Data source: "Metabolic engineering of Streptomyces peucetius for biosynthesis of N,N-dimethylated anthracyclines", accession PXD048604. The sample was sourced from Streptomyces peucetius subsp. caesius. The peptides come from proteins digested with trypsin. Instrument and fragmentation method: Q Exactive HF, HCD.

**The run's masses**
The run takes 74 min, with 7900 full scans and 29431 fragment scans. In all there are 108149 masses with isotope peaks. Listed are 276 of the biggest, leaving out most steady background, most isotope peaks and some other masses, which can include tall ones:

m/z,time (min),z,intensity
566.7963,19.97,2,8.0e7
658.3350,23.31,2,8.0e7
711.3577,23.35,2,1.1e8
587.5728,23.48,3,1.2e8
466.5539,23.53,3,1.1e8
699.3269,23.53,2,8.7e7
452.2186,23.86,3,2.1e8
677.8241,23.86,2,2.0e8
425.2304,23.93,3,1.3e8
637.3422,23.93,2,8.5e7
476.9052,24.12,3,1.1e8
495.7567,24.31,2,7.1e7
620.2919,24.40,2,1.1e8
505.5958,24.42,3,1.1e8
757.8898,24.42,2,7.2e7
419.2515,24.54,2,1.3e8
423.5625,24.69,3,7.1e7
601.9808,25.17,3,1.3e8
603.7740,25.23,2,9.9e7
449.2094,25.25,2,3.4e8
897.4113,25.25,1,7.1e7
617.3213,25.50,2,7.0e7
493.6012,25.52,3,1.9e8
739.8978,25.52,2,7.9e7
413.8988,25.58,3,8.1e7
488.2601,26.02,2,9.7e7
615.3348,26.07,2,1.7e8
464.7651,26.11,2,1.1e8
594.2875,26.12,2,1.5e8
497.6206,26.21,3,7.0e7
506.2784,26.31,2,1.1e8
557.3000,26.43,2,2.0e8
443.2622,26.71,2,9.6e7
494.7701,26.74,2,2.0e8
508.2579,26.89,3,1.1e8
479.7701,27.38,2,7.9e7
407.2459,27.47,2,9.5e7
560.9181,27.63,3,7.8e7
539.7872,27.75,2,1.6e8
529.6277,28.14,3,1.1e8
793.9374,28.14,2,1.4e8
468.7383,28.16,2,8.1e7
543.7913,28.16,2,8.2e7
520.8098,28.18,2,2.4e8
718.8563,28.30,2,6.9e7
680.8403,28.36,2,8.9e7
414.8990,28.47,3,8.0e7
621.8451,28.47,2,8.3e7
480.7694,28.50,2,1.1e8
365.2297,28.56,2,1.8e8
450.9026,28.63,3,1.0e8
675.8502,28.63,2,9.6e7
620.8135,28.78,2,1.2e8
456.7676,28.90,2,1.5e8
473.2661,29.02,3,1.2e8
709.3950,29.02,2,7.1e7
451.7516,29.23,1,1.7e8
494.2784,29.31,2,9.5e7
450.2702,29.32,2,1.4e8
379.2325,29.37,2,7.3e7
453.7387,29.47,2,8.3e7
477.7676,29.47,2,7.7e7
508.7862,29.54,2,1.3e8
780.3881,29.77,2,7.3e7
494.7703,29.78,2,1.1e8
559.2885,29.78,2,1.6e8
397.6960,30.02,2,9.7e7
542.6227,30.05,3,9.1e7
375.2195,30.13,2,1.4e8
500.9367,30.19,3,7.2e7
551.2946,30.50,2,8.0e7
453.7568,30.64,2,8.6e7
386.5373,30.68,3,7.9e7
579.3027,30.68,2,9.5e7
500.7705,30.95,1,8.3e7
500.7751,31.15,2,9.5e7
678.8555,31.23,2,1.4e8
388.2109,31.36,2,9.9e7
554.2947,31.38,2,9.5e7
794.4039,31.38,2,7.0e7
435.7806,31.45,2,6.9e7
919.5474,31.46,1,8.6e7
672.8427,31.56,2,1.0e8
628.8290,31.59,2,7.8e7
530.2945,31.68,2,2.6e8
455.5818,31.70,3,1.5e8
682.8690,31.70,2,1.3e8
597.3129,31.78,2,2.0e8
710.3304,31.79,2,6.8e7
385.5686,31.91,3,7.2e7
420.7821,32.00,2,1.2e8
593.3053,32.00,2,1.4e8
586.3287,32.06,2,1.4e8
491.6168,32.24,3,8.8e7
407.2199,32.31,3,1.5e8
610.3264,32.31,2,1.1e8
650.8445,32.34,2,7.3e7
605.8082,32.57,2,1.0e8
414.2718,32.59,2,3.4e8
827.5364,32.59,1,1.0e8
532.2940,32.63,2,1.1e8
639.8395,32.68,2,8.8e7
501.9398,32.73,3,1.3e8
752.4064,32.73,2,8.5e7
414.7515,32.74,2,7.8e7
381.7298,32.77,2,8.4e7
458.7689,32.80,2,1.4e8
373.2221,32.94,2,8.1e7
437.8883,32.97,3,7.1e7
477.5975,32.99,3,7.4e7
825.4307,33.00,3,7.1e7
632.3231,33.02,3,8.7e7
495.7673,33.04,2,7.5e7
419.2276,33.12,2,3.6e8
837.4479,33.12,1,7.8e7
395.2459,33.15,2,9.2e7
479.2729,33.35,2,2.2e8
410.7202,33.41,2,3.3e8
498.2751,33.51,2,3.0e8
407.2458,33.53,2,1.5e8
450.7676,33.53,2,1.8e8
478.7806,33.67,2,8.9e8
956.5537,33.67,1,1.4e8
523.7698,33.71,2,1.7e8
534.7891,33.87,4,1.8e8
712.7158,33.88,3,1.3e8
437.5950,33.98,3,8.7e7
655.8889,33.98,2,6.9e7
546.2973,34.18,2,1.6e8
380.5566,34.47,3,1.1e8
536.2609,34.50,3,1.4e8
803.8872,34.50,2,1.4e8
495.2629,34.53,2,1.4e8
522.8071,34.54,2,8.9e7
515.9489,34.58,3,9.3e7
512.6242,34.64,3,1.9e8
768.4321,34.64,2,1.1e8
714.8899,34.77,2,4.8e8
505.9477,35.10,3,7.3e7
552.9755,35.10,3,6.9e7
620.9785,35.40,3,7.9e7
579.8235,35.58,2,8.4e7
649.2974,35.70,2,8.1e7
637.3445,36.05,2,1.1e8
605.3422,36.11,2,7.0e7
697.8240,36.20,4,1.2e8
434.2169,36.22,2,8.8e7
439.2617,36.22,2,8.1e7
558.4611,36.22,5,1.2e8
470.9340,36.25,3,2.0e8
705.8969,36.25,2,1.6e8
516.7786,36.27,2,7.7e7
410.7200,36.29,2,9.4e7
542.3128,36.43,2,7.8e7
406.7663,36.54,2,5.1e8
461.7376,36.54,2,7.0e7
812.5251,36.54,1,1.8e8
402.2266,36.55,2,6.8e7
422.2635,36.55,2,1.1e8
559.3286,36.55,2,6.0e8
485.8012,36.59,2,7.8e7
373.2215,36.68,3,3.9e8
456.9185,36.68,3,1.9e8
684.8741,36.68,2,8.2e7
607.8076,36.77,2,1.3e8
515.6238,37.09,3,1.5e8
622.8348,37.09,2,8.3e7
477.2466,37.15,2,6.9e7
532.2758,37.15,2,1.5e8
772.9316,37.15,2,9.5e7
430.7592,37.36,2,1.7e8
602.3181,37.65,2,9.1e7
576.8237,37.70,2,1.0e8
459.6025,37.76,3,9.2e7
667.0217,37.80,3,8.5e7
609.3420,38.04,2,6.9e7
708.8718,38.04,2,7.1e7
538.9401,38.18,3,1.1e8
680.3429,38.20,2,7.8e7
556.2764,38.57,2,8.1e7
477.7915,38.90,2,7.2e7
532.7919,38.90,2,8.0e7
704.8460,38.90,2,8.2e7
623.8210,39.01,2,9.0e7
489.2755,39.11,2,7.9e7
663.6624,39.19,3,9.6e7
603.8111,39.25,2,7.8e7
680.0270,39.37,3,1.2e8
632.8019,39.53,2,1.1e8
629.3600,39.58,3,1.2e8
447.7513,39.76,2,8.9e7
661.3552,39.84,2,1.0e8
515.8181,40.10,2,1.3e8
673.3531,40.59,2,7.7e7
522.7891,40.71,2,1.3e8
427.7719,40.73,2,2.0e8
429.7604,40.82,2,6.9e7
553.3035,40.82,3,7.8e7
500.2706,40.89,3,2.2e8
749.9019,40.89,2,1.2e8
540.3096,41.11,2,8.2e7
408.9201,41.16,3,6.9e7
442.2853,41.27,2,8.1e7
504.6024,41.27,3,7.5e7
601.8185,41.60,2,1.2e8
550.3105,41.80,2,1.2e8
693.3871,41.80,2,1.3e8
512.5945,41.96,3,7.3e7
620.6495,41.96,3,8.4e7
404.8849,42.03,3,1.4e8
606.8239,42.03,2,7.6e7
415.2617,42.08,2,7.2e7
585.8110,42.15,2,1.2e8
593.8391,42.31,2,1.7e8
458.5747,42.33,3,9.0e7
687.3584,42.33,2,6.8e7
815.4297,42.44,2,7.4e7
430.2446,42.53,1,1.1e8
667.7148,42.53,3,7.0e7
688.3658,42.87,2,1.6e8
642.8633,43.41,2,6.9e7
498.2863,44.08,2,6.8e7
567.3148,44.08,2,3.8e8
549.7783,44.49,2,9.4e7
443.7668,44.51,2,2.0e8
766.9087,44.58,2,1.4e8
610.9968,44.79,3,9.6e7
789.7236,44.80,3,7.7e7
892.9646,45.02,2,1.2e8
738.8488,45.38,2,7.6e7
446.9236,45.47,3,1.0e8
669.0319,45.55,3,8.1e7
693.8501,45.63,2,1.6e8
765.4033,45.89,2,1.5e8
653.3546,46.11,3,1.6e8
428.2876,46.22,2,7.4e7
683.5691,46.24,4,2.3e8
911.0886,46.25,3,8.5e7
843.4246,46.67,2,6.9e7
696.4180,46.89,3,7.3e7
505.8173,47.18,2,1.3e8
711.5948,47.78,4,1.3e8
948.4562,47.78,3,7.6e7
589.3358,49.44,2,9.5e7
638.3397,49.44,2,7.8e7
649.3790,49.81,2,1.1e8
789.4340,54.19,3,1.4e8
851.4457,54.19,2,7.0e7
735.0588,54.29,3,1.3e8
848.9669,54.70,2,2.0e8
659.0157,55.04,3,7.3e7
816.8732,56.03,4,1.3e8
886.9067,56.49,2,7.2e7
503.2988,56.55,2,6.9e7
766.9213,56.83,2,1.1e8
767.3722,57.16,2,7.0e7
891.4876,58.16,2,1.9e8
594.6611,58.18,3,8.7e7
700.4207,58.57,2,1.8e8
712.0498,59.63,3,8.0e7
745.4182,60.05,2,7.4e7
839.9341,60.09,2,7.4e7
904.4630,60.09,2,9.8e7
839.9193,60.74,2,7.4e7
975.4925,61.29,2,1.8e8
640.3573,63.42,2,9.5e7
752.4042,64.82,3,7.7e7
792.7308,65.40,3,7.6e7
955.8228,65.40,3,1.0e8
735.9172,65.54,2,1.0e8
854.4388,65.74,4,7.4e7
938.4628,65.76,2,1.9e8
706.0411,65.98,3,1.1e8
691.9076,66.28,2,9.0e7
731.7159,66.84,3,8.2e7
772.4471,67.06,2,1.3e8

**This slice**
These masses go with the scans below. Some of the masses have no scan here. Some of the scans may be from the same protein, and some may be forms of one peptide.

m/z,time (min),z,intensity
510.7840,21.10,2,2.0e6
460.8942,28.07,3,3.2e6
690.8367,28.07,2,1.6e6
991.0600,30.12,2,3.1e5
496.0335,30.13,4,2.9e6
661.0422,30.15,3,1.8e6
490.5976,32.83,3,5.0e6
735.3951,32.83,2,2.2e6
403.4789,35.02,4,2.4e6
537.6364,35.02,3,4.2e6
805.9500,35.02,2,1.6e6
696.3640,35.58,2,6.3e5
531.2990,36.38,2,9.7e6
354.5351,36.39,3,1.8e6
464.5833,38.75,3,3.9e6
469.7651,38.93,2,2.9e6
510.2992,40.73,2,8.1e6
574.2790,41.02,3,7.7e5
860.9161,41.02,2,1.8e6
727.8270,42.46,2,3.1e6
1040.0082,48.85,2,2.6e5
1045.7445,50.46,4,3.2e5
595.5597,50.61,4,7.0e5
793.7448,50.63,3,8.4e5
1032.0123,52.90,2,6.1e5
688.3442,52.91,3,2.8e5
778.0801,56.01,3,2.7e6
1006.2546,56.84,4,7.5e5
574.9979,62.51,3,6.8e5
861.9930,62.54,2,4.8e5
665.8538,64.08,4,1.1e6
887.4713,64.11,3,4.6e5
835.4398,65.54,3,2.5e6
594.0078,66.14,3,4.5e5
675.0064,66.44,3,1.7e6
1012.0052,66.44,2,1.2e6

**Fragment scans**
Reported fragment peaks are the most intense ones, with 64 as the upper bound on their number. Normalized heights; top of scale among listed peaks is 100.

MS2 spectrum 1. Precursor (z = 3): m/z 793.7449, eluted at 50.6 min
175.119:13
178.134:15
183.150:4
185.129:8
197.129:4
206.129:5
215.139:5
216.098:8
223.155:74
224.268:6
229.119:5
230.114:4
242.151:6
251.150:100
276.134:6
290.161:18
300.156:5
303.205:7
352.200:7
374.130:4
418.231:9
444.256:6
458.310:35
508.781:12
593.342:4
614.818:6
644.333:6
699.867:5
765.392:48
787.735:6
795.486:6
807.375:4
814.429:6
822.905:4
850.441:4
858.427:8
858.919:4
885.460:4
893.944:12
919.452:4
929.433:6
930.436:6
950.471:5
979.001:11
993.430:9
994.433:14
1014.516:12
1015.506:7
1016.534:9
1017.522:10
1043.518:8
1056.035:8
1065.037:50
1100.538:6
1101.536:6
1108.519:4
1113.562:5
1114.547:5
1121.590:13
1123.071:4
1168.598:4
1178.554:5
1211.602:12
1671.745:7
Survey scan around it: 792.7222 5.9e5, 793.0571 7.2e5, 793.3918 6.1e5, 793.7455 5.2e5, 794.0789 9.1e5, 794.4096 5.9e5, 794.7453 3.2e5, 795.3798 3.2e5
Call: HLTAGLAADMGLPDESRADLLGR (99%)
Identified fragments: 175.12 y1; 458.31 y4; 444.26 y8++; 508.78 y9++; 614.82 y11++; 699.87 y13++; 765.39 y14++; 822.91 y15++; 858.43 y16++; 893.94 y17++; 979.00 y19++; 1014.52 y20++; 1065.04 y21++; 1121.59 y22++; 251.15 b2; 352.20 b3; 593.34 b6; 850.44 b9; 1113.56 y10-H2O; 1114.55 y10-NH3; 1211.60 y11-NH3; 1056.04 y21-H2O++; 223.16 a2; 787.74 precursor-H2O+++; 185.13 int. LA; 197.13 int. LT-H2O; 215.14 int. LT; 229.12 int. DL; 230.11 int. TAG; 242.15 int. AGL; 300.16 int. ADL

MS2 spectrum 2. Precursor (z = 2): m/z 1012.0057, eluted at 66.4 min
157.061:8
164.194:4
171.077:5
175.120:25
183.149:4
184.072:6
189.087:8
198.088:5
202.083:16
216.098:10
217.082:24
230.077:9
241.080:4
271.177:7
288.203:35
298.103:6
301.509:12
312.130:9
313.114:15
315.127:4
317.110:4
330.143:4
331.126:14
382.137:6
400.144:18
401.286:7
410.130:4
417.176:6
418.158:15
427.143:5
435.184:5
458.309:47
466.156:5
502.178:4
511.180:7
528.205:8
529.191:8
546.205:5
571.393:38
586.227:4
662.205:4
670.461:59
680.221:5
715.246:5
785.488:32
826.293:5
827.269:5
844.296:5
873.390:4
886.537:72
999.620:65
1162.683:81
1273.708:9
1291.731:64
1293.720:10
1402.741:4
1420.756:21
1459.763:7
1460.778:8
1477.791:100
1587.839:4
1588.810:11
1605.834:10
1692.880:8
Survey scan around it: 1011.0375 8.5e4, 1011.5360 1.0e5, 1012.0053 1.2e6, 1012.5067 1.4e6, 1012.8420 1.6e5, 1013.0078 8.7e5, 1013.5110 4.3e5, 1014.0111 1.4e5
Call: TDNSQGEEYLTDVLGILR (99%)
Identified fragments: 175.12 y1; 288.20 y2; 401.29 y3; 458.31 y4; 571.39 y5; 670.46 y6; 785.49 y7; 886.54 y8; 999.62 y9; 1162.68 y10; 1291.73 y11; 1477.79 y13; 1692.88 y15; 217.08 b2; 331.13 b3; 418.16 b4; 271.18 y2-NH3; 1273.71 y11-H2O; 1587.84 y14-H2O; 1588.81 y14-NH3; 313.11 b3-H2O; 400.14 b4-H2O; 528.21 b5-H2O; 529.19 b5-NH3; 715.25 b7-NH3; 844.30 b8-NH3; 189.09 a2; 184.07 int. NS-H2O; 198.09 int. SQ-H2O; 202.08 int. NS; 216.10 int. SQ; 230.08 int. DN; 312.13 int. NSQ-H2O; 317.11 int. DNS; 330.14 int. NSQ

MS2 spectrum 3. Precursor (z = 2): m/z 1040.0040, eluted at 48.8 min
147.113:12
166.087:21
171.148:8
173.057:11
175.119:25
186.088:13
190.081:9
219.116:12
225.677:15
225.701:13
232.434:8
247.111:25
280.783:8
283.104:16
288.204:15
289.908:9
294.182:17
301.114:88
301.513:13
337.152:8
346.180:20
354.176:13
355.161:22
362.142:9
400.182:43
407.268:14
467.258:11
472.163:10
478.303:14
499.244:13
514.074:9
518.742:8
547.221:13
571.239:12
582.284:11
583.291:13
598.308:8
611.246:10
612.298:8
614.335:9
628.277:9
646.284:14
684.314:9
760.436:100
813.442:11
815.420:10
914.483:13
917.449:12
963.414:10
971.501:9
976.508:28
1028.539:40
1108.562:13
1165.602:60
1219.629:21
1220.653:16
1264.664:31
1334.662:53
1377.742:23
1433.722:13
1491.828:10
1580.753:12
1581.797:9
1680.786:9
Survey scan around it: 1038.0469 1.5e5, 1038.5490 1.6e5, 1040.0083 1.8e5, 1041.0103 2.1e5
Call: DGQVVM[+15.9949]VN[+0.9840]GSVTDPNAALFK (90%)
Identified fragments: 147.11 y1; 294.18 y2; 407.27 y3; 478.30 y4; 760.44 y7; 976.51 y9; 1219.63 y12; 1334.66 y13; 1433.72 y14; 1580.75 y15; 173.06 b2; 301.11 b3; 400.18 b4; 499.24 b5; 646.28 b6; 283.10 b3-H2O; 582.28 b6-CH4SO; 628.28 b6-H2O; 186.09 int. GQ; 219.12 int. VM[+15.9949]-CO; 247.11 int. VM[+15.9949]; 346.18 int. VVM[+15.9949]; 354.18 int. PNAA; 467.26 int. PNAAL

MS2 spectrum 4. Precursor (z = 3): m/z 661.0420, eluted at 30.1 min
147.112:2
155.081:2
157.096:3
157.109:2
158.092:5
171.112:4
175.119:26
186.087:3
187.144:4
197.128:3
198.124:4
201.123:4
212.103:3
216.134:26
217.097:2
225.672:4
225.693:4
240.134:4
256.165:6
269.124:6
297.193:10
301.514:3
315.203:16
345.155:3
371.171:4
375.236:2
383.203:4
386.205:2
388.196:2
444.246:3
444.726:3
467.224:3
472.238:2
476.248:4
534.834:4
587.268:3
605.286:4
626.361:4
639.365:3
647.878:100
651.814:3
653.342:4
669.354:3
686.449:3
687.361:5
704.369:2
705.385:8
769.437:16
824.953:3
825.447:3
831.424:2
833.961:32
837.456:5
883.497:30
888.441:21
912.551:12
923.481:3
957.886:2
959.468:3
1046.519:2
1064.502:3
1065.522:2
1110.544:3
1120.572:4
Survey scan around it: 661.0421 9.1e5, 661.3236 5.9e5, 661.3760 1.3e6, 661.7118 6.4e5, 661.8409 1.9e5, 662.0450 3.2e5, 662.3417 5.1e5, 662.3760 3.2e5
Call: SKVEKDPERPEIVVTVR (99%)
Source protein: DNA-binding response regulator MtrA (mtrA, A0ABY6I871)
Identified fragments: 175.12 y1; 375.24 y3; 912.55 y8; 534.83 y9++; 647.88 y11++; 705.39 y12++; 769.44 y13++; 833.96 y14++; 883.50 y15++; 216.13 b2; 315.20 b3; 444.25 b4; 687.36 b6; 157.11 y1-H2O; 158.09 y1-NH3; 639.37 y11-NH3++; 824.95 y14-H2O++; 825.45 y14-NH3++; 198.12 b2-H2O; 297.19 b3-H2O; 669.35 b6-H2O; 201.12 int. VT; 383.20 int. PER; 472.24 int. VEKD

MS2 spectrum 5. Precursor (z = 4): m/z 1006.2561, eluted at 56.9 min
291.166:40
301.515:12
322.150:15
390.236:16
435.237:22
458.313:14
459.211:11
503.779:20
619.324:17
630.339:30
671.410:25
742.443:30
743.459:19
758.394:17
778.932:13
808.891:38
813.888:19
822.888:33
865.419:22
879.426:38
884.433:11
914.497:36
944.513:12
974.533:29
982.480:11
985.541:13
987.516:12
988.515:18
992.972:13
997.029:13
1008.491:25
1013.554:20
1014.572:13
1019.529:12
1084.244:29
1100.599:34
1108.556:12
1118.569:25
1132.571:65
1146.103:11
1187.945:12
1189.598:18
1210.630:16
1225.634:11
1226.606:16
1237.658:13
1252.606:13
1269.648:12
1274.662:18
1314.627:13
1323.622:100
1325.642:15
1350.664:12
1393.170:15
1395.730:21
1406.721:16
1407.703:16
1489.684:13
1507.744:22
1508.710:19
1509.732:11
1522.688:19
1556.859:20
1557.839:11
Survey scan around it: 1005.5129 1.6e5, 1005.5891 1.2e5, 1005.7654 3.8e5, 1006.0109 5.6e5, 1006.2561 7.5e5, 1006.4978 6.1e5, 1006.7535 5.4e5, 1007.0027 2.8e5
Call: RPEEVFSYVTDPSHLPEWQASAVSAHSVGDAPLAVGSK via the M+1 peak (90%)
Identified fragments: 291.17 y3; 390.24 y4; 671.41 y7; 742.44 y8; 914.50 y10; 1013.55 y11; 1100.60 y12; 1237.66 y13; 619.32 y13++; 1395.73 y15; 1019.53 y21++; 1132.57 y23++; 758.39 b6; 1008.49 b8; 1323.62 b11; 822.89 b14++; 879.43 b15++; 1489.68 b13-H2O; 813.89 b14-H2O++; 322.15 int. PSH; 435.24 int. PSHL

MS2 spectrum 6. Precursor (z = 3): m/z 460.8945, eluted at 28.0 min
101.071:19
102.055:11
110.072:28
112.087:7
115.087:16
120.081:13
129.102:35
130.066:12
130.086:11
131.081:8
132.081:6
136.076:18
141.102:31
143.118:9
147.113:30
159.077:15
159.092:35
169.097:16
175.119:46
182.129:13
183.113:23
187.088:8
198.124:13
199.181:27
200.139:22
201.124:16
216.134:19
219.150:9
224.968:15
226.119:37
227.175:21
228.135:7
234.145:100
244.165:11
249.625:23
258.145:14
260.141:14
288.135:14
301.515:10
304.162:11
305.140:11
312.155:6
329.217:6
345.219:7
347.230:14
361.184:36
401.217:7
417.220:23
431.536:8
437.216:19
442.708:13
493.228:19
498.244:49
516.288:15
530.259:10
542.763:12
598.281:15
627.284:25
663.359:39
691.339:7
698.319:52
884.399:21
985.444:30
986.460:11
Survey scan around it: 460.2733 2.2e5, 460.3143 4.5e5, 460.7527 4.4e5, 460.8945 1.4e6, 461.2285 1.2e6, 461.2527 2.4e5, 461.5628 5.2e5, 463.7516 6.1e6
Call: APQVTWAEHGER (99%)
Identified fragments: 175.12 y1; 304.16 y2; 361.18 y3; 498.24 y4; 249.63 y4++; 627.28 y5; 698.32 y6; 884.40 y7; 442.71 y7++; 985.44 y8; 493.23 y8++; 542.76 y9++; 437.22 y11+++; 169.10 b2; 305.14 y5-H2O++; 598.28 y10-NH3++; 530.26 b10-H2O++; 141.10 a2; 101.07 imm Q; 102.06 imm E; 110.07 imm H; 112.09 imm R-NH3; 159.09 imm W
Probable second peptide in the scan: TGVFVGNAR (2+), giving 159.08 b2; 258.15 b3; 417.22 y4; 516.29 y5; 663.36 y6

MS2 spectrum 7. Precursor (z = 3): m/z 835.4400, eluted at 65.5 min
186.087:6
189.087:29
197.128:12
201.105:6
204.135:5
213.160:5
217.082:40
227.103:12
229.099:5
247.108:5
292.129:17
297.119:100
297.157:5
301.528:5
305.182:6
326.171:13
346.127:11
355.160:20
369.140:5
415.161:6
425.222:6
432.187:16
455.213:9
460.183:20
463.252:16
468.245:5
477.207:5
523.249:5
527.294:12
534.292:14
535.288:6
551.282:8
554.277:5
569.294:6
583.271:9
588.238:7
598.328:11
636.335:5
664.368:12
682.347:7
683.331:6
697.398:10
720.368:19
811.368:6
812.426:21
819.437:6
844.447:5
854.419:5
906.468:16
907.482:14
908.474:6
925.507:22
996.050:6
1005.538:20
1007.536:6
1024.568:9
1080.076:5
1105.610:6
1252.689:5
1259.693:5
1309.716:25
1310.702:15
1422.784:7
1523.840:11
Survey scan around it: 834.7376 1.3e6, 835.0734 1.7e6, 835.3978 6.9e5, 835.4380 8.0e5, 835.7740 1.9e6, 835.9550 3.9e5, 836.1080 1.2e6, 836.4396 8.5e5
Call: SEEPAPEQLTIGDLVIDVAGHSVK (99%)
Source protein: DNA-binding response regulator MtrA (mtrA, A0ABY6I871)
Identified fragments: 527.29 y5; 598.33 y6; 697.40 y7; 812.43 y8; 925.51 y9; 463.25 y9++; 1024.57 y10; 1252.69 y12; 1309.72 y13; 1422.78 y14; 1523.84 y15; 996.05 y19++; 1080.08 y21++; 217.08 b2; 346.13 b3; 907.48 y9-H2O; 908.47 y9-NH3; 1007.54 y10-NH3; 189.09 a2; 355.16 int. PEQ; 468.25 int. PEQL; 523.25 int. PAPEQ; 569.29 int. PEQLT; 636.34 int. PAPEQL

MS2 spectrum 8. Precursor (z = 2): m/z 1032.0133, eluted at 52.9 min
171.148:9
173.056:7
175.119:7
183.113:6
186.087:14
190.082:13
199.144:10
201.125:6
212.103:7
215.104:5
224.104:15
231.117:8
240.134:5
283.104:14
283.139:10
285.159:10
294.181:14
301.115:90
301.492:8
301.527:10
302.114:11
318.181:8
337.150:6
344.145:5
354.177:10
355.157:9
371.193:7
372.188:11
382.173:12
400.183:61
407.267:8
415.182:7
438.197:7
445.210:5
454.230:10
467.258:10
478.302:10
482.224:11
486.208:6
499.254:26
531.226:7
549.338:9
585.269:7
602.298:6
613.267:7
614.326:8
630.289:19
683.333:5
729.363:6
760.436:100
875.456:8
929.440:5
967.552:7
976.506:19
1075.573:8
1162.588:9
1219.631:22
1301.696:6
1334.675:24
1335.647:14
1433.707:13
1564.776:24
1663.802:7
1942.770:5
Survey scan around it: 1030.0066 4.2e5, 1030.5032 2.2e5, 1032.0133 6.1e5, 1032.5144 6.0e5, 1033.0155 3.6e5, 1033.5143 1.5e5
Compared with scan 3, this peptide measures about 15.98 Da lighter. The peaks in common include scan 3's y2, y3, y4, y7, y9, y12, y13 and y14. Shifted by that mass: scan 3's b6 to 630.29, y15 to 1564.78.
Call: DGQVVMVN[+0.9840]GSVTDPNAALFK (99%)
Identified fragments: 294.18 y2; 407.27 y3; 478.30 y4; 549.34 y5; 760.44 y7; 875.46 y8; 976.51 y9; 1075.57 y10; 1162.59 y11; 1219.63 y12; 1334.68 y13; 1433.71 y14; 1564.78 y15; 173.06 b2; 301.12 b3; 400.18 b4; 499.25 b5; 630.29 b6; 729.36 b7; 283.10 b3-H2O; 382.17 b4-H2O; 482.22 b5-NH3; 613.27 b6-NH3; 372.19 a4; 602.30 a6; 171.15 int. VV-CO; 183.11 int. VT-H2O; 186.09 int. GQ; 199.14 int. VV; 201.13 int. VT; 212.10 int. PN; 215.10 int. VN[+0.9840]; 231.12 int. VM; 283.14 int. PNA; 354.18 int. PNAA; 445.21 int. VMVN[+0.9840]; 467.26 int. PNAAL; 614.33 int. PNAALF

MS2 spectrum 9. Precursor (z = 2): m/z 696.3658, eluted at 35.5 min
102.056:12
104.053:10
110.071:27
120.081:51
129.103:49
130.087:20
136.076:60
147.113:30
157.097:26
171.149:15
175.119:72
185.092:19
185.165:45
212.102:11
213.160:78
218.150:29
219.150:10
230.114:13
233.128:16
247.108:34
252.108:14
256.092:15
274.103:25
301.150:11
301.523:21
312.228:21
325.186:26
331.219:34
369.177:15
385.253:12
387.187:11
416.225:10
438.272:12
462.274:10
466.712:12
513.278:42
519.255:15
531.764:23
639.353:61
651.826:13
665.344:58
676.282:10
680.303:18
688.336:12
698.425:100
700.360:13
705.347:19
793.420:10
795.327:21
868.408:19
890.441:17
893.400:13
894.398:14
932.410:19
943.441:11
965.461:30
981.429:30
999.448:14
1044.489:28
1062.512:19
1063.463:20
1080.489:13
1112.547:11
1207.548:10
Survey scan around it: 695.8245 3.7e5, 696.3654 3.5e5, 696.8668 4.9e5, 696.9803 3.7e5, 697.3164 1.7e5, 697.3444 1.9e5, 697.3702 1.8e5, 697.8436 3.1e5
Call: VLVVSVDGGC[+57.0215]TGTK (99%)
Source protein: Substrate-binding domain-containing protein (OGH68_01020, A0ABY6I1M2)
Identified fragments: 147.11 y1; 680.30 y7; 795.33 y8; 894.40 y9; 981.43 y10; 1080.49 y11; 213.16 b2; 312.23 b3; 129.10 y1-H2O; 130.09 y1-NH3; 1063.46 y11-NH3; 185.17 a2

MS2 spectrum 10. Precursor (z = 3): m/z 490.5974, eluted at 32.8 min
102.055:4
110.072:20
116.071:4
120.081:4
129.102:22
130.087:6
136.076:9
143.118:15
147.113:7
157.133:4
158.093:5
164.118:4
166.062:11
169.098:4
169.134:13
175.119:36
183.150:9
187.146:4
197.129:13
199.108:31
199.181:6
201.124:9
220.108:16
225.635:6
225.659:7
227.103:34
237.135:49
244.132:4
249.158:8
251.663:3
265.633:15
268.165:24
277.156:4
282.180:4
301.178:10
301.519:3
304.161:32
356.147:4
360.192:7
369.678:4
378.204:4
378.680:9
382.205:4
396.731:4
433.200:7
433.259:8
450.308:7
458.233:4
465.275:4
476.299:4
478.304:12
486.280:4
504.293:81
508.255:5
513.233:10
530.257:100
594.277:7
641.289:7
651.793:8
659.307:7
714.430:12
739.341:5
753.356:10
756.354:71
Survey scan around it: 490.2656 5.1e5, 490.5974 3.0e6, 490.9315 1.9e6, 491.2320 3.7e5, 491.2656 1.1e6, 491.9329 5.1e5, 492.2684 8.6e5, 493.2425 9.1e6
Call: VHPVAPLPEPEER (99%)
Identified fragments: 175.12 y1; 304.16 y2; 433.20 y3; 530.26 y4; 265.63 y4++; 756.35 y6; 378.68 y6++; 237.14 b2; 433.26 b4; 504.29 b5; 301.18 b6++; 714.43 b7; 158.09 y1-NH3; 513.23 y4-NH3; 641.29 y5-H2O; 369.68 y6-H2O++; 486.28 b5-H2O; 476.30 a5; 169.10 int. AP; 169.13 int. PV-CO; 197.13 int. PV; 199.11 int. PE-CO; 227.10 int. PE; 268.17 int. PVA; 282.18 int. APL; 356.15 int. EPE; 478.30 int. PVAPL; 102.06 imm E; 110.07 imm H

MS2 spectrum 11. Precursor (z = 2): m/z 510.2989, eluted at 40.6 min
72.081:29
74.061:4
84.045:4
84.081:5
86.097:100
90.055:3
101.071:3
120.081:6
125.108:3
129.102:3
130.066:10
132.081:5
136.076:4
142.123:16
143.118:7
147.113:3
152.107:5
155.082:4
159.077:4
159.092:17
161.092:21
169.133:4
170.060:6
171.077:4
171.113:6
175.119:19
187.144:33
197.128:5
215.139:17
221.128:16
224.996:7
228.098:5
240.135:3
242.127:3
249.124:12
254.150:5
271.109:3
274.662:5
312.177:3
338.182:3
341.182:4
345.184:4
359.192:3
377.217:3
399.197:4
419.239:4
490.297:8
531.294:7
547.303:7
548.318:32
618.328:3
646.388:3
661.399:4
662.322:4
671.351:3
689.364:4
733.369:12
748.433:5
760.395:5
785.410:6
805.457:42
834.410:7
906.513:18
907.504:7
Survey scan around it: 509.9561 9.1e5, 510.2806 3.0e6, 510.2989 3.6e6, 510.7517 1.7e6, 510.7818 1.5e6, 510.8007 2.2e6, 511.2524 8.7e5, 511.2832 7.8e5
Call: ITGSLPLYR (99%)
Identified fragments: 175.12 y1; 338.18 y2; 548.32 y4; 274.66 y4++; 661.40 y5; 748.43 y6; 805.46 y7; 906.51 y8; 215.14 b2; 359.19 b4; 531.29 y4-NH3; 197.13 b2-H2O; 254.15 b3-H2O; 341.18 b4-H2O; 187.14 a2; 159.08 int. TG; 74.06 imm T; 86.10 imm L/I; 136.08 imm Y

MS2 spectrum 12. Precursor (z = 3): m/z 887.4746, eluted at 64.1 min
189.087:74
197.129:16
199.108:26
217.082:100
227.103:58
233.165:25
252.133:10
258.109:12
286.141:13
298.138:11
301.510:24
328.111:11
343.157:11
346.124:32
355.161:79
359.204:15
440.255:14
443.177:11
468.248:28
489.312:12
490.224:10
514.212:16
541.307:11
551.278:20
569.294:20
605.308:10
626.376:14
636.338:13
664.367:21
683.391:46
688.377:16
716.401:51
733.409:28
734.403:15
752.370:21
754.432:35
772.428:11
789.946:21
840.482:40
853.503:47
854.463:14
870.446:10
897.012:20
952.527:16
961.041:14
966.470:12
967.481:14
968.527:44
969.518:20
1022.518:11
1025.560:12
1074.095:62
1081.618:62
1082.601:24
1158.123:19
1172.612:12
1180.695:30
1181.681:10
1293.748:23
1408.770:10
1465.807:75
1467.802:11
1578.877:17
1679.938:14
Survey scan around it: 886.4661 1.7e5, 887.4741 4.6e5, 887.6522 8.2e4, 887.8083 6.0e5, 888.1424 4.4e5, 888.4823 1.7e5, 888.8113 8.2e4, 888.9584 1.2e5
Compared with scan 7, the neutral mass is about 156.10 Da heavier. Shared peaks include scan 7's b2 and b3. Shifted by that mass: that scan's y5 to 683.39 (y6 here), y6 to 754.43 (y7 here), y7 to 853.50 (y8 here), y8 to 968.53 (y9 here), y9 to 1081.62 (y10 here).
Call: SEEPAPEQLTIGDLVIDVAGHSVKR (99%)
Source protein: DNA-binding response regulator MtrA (mtrA, A0ABY6I871)
Identified fragments: 489.31 y4; 626.38 y5; 683.39 y6; 754.43 y7; 853.50 y8; 968.53 y9; 1081.62 y10; 541.31 y10++; 1180.70 y11; 1293.75 y12; 1408.77 y13; 1465.81 y14; 733.41 y14++; 1578.88 y15; 789.95 y15++; 1679.94 y16; 840.48 y16++; 897.01 y17++; 961.04 y18++; 1025.56 y19++; 1074.10 y20++; 1158.12 y22++; 772.43 y22+++; 217.08 b2; 346.12 b3; 443.18 b4; 514.21 b5; 952.53 y18-NH3++; 328.11 b3-H2O; 189.09 a2; 199.11 int. EP-CO; 227.10 int. EP; 258.11 int. EQ; 286.14 int. IGD; 298.14 int. EPA; 343.16 int. DVAG; 355.16 int. PEQ; 569.29 int. PEQLT

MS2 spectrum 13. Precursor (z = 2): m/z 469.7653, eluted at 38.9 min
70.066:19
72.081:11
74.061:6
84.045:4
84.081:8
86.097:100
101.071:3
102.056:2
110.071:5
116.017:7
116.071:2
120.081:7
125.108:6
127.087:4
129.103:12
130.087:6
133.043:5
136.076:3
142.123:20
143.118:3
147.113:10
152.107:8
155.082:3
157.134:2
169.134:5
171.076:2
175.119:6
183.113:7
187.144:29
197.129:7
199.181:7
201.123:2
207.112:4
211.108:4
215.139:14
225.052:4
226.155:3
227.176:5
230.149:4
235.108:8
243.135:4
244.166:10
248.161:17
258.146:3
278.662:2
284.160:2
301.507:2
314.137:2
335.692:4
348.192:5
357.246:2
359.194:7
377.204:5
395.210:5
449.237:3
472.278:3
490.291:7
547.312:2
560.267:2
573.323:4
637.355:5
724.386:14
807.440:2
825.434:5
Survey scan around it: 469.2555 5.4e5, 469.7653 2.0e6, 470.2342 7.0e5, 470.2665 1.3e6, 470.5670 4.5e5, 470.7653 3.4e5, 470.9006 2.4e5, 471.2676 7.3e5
Call: LTSFLETK (99%)
Identified fragments: 147.11 y1; 248.16 y2; 377.20 y3; 490.29 y4; 637.36 y5; 724.39 y6; 825.43 y7; 215.14 b2; 449.24 b4; 129.10 y1-H2O; 130.09 y1-NH3; 230.15 y2-H2O; 359.19 y3-H2O; 472.28 y4-H2O; 197.13 b2-H2O; 284.16 b3-H2O; 187.14 a2; 207.11 int. SF-CO; 235.11 int. SF; 243.14 int. LE; 348.19 int. SFL; 74.06 imm T; 84.05 imm E-H2O; 84.08 imm K-NH3; 86.10 imm L/I; 102.06 imm E; 120.08 imm F

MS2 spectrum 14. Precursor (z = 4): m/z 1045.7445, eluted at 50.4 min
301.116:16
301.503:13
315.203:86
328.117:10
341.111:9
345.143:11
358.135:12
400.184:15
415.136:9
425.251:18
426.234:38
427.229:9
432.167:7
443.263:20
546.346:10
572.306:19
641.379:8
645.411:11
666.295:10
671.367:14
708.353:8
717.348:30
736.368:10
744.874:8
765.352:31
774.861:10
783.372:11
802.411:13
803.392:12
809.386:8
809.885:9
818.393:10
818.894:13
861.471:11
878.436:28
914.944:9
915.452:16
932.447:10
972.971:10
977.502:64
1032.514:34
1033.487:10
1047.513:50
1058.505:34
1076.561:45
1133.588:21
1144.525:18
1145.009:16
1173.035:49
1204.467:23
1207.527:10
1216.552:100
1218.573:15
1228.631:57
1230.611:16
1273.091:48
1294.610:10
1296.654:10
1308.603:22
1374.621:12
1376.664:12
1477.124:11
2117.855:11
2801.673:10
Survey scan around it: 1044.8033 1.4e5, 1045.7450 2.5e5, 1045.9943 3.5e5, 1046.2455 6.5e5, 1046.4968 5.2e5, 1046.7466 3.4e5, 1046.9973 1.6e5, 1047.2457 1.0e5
Call: SQESPHVLVVGQDGMALSGGDGDDESREVPVTEMVEQPAK (99%)
Identified fragments: 315.20 y3; 443.26 y4; 572.31 y5; 671.37 y6; 802.41 y7; 1032.51 y9; 1228.63 y11; 914.94 y16++; 1058.51 y19++; 1144.53 y21++; 1173.04 y22++; 1216.55 y23++; 1273.09 y24++; 1308.60 y25++; 345.14 b3; 432.17 b4; 666.30 b6; 765.35 b7; 878.44 b8; 977.50 b9; 1076.56 b10; 1133.59 b11; 1376.66 b13; 717.35 b14++; 818.39 b16++; 425.25 y4-H2O; 426.23 y4-NH3; 1207.53 y23-H2O++; 328.12 b3-NH3; 708.35 b14-H2O++; 809.39 b16-H2O++; 809.89 b16-NH3++; 301.12 int. GQD; 358.14 int. GQDG; 400.18 int. VGQD; 645.41 int. PHVLVV; 818.89 b16++ M+1; 915.45 y16++ M+1

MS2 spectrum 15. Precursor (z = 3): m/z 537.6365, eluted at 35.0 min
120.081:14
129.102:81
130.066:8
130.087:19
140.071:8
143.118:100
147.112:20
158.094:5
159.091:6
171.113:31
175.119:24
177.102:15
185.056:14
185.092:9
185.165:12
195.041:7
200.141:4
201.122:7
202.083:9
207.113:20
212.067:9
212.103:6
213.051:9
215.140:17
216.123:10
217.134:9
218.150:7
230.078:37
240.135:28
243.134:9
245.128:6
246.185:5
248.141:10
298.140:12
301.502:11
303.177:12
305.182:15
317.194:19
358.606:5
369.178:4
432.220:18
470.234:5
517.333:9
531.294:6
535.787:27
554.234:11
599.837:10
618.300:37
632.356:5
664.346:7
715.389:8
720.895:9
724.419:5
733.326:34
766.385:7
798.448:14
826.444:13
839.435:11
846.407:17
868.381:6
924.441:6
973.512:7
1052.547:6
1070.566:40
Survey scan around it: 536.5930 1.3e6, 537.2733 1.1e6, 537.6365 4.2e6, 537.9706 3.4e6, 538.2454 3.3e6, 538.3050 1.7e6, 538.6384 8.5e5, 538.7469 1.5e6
Call: AVIEKPFGHDLVSAK (99%)
Identified fragments: 147.11 y1; 218.15 y2; 305.18 y3; 517.33 y5; 632.36 y6; 826.44 y8; 973.51 y9; 1070.57 y10; 535.79 y10++; 599.84 y11++; 664.35 y12++; 720.90 y13++; 171.11 b2; 129.10 y1-H2O; 130.09 y1-NH3; 200.14 y2-H2O; 201.12 y2-NH3; 1052.55 y10-H2O; 143.12 a2; 554.23 int. PFGHD; 120.08 imm F
Probable second peptide in the scan: DNLDWDAAR (2+), giving 175.12 y1; 230.08 b2; 317.19 y3; 432.22 y4; 618.30 y5; 733.33 y6; 846.41 y7

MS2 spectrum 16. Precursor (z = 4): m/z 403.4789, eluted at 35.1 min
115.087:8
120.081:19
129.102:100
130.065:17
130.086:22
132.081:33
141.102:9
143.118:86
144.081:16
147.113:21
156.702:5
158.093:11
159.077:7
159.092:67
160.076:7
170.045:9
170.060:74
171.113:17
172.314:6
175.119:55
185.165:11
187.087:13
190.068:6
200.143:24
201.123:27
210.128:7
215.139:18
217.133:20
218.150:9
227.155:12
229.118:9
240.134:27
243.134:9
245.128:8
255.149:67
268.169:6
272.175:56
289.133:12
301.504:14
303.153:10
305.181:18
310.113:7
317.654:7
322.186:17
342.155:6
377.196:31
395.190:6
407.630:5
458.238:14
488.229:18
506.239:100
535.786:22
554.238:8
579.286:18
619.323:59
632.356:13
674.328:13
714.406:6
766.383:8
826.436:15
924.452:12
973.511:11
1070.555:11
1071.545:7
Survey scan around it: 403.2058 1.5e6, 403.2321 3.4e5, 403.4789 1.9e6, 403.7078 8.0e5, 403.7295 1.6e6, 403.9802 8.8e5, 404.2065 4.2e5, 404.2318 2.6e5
The same neutral mass as scan 15, in a different charge state and at about the same time. The peaks in common include scan 15's y1, y2, y3, y6, y8, y9, y10 and y10++.
Call: AVIEKPFGHDLVSAK (99%)
Identified fragments: 147.11 y1; 218.15 y2; 305.18 y3; 632.36 y6; 826.44 y8; 973.51 y9; 1070.56 y10; 535.79 y10++; 171.11 b2; 129.10 y1-H2O; 130.09 y1-NH3; 201.12 y2-NH3; 143.12 a2; 310.11 int. GHD; 342.16 int. FGH; 554.24 int. PFGHD; 120.08 imm F

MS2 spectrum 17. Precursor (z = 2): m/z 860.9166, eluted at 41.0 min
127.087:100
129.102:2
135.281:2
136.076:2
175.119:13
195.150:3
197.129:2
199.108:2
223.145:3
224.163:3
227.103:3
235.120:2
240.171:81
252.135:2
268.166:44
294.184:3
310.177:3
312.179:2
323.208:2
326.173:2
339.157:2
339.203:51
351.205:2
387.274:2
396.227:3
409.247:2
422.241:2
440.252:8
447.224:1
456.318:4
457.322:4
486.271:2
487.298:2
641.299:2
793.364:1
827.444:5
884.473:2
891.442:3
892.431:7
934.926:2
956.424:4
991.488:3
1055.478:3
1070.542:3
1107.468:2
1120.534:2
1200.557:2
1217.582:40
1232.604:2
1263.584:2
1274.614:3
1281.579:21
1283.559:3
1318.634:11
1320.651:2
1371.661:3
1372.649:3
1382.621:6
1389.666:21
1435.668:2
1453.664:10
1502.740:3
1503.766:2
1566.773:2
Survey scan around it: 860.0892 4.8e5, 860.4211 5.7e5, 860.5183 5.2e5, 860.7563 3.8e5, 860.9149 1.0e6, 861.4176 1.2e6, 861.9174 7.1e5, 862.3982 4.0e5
Call: [+57.0215]-PIATPEVYNEM[+15.9949]LDR (85%)
Identified fragments: 175.12 y1; 793.36 y6; 956.42 y7; 1055.48 y8; 1281.58 y10; 641.30 y10++; 1382.62 y11; 1453.66 y12; 1566.77 y13; 268.17 b2; 339.20 b3; 440.25 b4; 486.27 y4-CH4SO; 991.49 y8-CH4SO; 1120.53 y9-CH4SO; 1217.58 y10-CH4SO; 1263.58 y10-H2O; 1318.63 y11-CH4SO; 1389.67 y12-CH4SO; 1435.67 y12-H2O; 422.24 b4-H2O; 127.09 a1; 240.17 a2; 199.11 int. TP; 227.10 int. PE; 326.17 int. PEV; 136.08 imm Y

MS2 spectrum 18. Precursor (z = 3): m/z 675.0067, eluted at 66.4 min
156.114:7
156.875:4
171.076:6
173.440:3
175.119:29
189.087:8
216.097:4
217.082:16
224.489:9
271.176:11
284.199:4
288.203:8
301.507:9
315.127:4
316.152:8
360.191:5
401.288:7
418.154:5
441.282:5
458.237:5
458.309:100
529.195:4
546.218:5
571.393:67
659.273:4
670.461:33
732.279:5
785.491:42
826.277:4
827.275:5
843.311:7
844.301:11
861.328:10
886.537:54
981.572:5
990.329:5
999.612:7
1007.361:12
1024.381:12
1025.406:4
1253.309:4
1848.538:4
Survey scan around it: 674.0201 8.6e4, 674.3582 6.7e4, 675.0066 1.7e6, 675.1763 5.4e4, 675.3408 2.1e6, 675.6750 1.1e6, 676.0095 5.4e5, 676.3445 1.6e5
The same neutral mass as scan 2, in a different charge state and at about the same time. Recurring here: that scan's y2, y3, y4, y5, y6, y7, y8 and y9.
Call: TDNSQGEEYLTDVLGILR (99%)
Identified fragments: 175.12 y1; 288.20 y2; 401.29 y3; 458.31 y4; 571.39 y5; 670.46 y6; 785.49 y7; 886.54 y8; 999.61 y9; 217.08 b2; 418.15 b4; 546.22 b5; 732.28 b7; 861.33 b8; 1024.38 b9; 271.18 y2-NH3; 441.28 y4-NH3; 529.20 b5-NH3; 843.31 b8-H2O; 844.30 b8-NH3; 1007.36 b9-NH3; 189.09 a2; 216.10 int. SQ; 284.20 int. LGI; 316.15 int. TDV

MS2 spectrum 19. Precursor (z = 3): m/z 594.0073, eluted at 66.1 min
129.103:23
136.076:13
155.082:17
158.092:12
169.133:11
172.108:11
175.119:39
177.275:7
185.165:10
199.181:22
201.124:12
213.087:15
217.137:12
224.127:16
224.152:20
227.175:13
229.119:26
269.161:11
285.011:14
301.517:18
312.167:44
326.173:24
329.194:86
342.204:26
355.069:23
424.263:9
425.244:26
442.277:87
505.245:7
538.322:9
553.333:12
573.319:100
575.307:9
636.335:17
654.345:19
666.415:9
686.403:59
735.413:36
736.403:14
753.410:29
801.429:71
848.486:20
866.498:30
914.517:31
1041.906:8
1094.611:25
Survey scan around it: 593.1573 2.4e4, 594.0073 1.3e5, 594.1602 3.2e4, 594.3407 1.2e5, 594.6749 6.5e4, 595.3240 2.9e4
Call: EAKPDLVLLDLMLPGR (99%)
Source protein: DNA-binding response regulator MtrA (mtrA, A0ABY6I871)
Identified fragments: 175.12 y1; 329.19 y3; 442.28 y4; 573.32 y5; 686.40 y6; 801.43 y7; 914.52 y8; 654.35 b6; 753.41 b7; 866.50 b8; 1094.61 b10; 158.09 y1-NH3; 312.17 y3-NH3; 636.34 b6-H2O; 848.49 b8-H2O; 155.08 int. PG; 199.18 int. LL-CO; 201.12 int. DL-CO; 213.09 int. PD; 227.18 int. LL; 229.12 int. DL; 326.17 int. PDL; 342.20 int. LLD; 538.32 int. PDLVL

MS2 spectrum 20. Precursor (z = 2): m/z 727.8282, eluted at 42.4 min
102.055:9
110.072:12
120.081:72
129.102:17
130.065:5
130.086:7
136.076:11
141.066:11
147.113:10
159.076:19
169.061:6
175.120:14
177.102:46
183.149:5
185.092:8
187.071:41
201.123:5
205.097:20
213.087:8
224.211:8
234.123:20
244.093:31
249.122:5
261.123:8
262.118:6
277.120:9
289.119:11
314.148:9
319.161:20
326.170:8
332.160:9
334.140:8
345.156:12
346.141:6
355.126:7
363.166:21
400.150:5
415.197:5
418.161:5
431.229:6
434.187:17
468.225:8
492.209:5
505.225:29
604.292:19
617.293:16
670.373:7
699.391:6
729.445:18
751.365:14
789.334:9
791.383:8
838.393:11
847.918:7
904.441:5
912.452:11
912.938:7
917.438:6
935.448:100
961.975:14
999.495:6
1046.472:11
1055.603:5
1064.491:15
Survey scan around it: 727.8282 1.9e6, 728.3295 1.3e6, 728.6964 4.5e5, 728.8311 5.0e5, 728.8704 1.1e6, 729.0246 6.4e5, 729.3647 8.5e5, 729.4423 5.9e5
Call: GEGFEPSFVADGDK (99%)
Source protein: DNA-binding response regulator MtrA (mtrA, A0ABY6I871)
Identified fragments: 147.11 y1; 319.16 y3; 434.19 y4; 505.23 y5; 604.29 y6; 751.37 y7; 838.39 y8; 935.45 y9; 468.23 y9++; 1064.49 y10; 187.07 b2; 244.09 b3; 129.10 y1-H2O; 130.09 y1-NH3; 917.44 y9-H2O; 1046.47 y10-H2O; 169.06 b2-H2O; 159.08 a2; 177.10 int. GF-CO; 185.09 int. PS; 205.10 int. GF; 249.12 int. FE-CO; 277.12 int. FE; 314.15 int. PSF-H2O; 332.16 int. PSF; 334.14 int. EGF; 431.23 int. PSFV; 617.29 int. PSFVAD; 102.06 imm E; 120.08 imm F

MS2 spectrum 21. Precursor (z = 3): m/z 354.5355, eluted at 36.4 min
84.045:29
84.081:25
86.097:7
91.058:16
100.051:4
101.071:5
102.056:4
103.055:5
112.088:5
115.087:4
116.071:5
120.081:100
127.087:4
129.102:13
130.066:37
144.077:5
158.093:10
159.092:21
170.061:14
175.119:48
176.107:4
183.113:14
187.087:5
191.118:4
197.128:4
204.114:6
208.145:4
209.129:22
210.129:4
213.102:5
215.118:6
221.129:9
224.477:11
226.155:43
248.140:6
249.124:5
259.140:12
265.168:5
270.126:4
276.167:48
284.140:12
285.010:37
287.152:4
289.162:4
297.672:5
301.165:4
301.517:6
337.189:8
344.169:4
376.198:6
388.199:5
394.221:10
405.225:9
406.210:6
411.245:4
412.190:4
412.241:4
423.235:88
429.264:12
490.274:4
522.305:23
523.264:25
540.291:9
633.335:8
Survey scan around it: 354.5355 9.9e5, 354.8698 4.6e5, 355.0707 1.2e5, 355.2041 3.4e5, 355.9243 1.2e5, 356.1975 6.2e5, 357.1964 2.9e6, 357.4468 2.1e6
Call: KPWQVFTR (99%)
Source protein: DNA-binding response regulator MtrA (mtrA, A0ABY6I871)
Identified fragments: 175.12 y1; 276.17 y2; 423.24 y3; 522.31 y4; 226.16 b2; 540.29 b4; 158.09 y1-NH3; 259.14 y2-NH3; 405.23 y3-H2O; 406.21 y3-NH3; 633.34 y5-NH3; 208.15 b2-H2O; 209.13 b2-NH3; 394.22 b3-H2O; 523.26 b4-NH3; 221.13 int. FT-CO; 249.12 int. FT; 284.14 int. PW; 84.05 imm Q-NH3; 84.08 imm K-NH3; 101.07 imm Q; 112.09 imm R-NH3; 120.08 imm F; 159.09 imm W

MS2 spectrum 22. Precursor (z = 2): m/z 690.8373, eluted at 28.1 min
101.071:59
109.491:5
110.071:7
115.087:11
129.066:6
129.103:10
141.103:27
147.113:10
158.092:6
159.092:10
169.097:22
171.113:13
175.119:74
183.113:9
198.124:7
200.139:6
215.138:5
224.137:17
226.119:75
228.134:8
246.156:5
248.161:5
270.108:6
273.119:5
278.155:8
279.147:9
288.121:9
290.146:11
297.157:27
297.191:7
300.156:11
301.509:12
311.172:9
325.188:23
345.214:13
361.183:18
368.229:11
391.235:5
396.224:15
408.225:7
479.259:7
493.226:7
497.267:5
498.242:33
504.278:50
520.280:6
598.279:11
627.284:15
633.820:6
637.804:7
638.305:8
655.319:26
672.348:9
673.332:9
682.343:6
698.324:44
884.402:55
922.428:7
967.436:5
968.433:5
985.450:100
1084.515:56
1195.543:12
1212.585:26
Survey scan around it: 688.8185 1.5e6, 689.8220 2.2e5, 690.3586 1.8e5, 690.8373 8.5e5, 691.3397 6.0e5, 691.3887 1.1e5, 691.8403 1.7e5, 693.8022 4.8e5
The same neutral mass as scan 6, at another charge and at about the same time. Recurring here: scan 6's y1, y3, y4, y5, y6, y7, y8 and y8++.
Call: APQVTWAEHGER (99%)
Identified fragments: 175.12 y1; 361.18 y3; 498.24 y4; 627.28 y5; 698.32 y6; 884.40 y7; 985.45 y8; 493.23 y8++; 1084.52 y9; 1212.59 y10; 655.32 y11++; 169.10 b2; 297.16 b3; 396.22 b4; 497.27 b5; 158.09 y1-NH3; 967.44 y8-H2O; 968.43 y8-NH3; 1195.54 y10-NH3; 598.28 y10-NH3++; 279.15 b3-H2O; 479.26 b5-H2O; 141.10 a2; 368.23 a4; 198.12 int. PQ-CO; 200.14 int. QV-CO; 226.12 int. PQ; 228.13 int. QV; 325.19 int. PQV; 101.07 imm Q; 110.07 imm H; 159.09 imm W

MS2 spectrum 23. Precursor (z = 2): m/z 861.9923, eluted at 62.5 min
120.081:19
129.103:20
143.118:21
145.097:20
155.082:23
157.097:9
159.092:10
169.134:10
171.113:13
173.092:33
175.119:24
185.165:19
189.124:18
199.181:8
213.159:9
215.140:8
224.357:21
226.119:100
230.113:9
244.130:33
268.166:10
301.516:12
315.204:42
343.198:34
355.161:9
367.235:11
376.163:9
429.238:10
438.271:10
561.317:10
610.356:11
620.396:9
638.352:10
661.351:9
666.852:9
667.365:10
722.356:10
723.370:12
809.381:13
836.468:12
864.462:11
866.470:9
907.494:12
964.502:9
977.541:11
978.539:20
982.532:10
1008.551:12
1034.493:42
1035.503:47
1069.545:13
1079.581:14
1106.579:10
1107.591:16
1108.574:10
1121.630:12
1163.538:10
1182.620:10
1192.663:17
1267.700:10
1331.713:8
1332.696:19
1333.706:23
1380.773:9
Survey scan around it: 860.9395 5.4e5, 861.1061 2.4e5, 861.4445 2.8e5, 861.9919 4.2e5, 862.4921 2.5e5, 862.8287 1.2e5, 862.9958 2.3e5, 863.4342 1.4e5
Call: ATAVLTAIKHDLSAAAGL (90%)
Identified fragments: 189.12 y2; 982.53 y10; 1267.70 y13; 173.09 b2; 244.13 b3; 343.20 b4; 1121.63 b11; 561.32 b11++; 171.11 y2-H2O; 155.08 b2-H2O; 226.12 b3-H2O; 438.27 b5-H2O; 610.36 b7-H2O; 145.10 a2; 315.20 a4; 230.11 int. SAA

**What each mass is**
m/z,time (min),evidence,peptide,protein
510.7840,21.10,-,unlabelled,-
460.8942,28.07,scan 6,APQVTWAEHGER,-
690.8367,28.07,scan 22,APQVTWAEHGER,-
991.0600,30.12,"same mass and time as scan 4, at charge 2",SKVEKDPERPEIVVTVR,mtrA
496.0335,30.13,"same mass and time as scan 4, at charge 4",SKVEKDPERPEIVVTVR,mtrA
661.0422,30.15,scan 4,SKVEKDPERPEIVVTVR,mtrA
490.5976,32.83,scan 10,VHPVAPLPEPEER,-
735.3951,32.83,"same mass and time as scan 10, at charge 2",VHPVAPLPEPEER,-
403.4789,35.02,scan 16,AVIEKPFGHDLVSAK,-
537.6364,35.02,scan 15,AVIEKPFGHDLVSAK,-
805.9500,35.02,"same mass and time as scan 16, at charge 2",AVIEKPFGHDLVSAK,-
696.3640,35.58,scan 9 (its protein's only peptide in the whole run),VLVVSVDGGC[+57.0215]TGTK,Substrate-binding domain-containing protein (A0ABY6I1M2) (rests on one peptide)
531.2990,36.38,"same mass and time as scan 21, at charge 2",KPWQVFTR,mtrA
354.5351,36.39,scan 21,KPWQVFTR,mtrA
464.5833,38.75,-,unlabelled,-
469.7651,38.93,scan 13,LTSFLETK,-
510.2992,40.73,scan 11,ITGSLPLYR,-
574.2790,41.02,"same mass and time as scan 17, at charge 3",[+57.0215]-PIATPEVYNEM[+15.9949]LDR,-
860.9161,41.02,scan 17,[+57.0215]-PIATPEVYNEM[+15.9949]LDR,-
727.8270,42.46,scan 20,GEGFEPSFVADGDK,mtrA
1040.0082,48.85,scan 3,DGQVVM[+15.9949]VN[+0.9840]GSVTDPNAALFK,-
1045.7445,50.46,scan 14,SQESPHVLVVGQDGMALSGGDGDDESREVPVTEMVEQPAK,-
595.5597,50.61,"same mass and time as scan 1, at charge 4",HLTAGLAADMGLPDESRADLLGR,-
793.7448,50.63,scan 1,HLTAGLAADMGLPDESRADLLGR,-
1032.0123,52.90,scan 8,DGQVVMVN[+0.9840]GSVTDPNAALFK,-
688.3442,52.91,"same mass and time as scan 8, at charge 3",DGQVVMVN[+0.9840]GSVTDPNAALFK,-
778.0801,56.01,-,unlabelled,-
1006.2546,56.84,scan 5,RPEEVFSYVTDPSHLPEWQASAVSAHSVGDAPLAVGSK via the M+1 peak,-
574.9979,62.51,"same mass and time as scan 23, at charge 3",ATAVLTAIKHDLSAAAGL,-
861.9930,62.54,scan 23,ATAVLTAIKHDLSAAAGL,-
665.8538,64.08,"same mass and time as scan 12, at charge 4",SEEPAPEQLTIGDLVIDVAGHSVKR,mtrA
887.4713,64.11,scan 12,SEEPAPEQLTIGDLVIDVAGHSVKR,mtrA
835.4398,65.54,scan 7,SEEPAPEQLTIGDLVIDVAGHSVK,mtrA
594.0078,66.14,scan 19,EAKPDLVLLDLMLPGR,mtrA
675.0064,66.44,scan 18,TDNSQGEEYLTDVLGILR,-
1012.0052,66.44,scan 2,TDNSQGEEYLTDVLGILR,-

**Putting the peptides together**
- Scans 4, 7, 12, 19, 20 and 21: 6 peptides of DNA-binding response regulator MtrA (mtrA, A0ABY6I871). These scans cover residues 24-37, 44-59, 120-144, 165-172 and 200-216 of its 225 residues.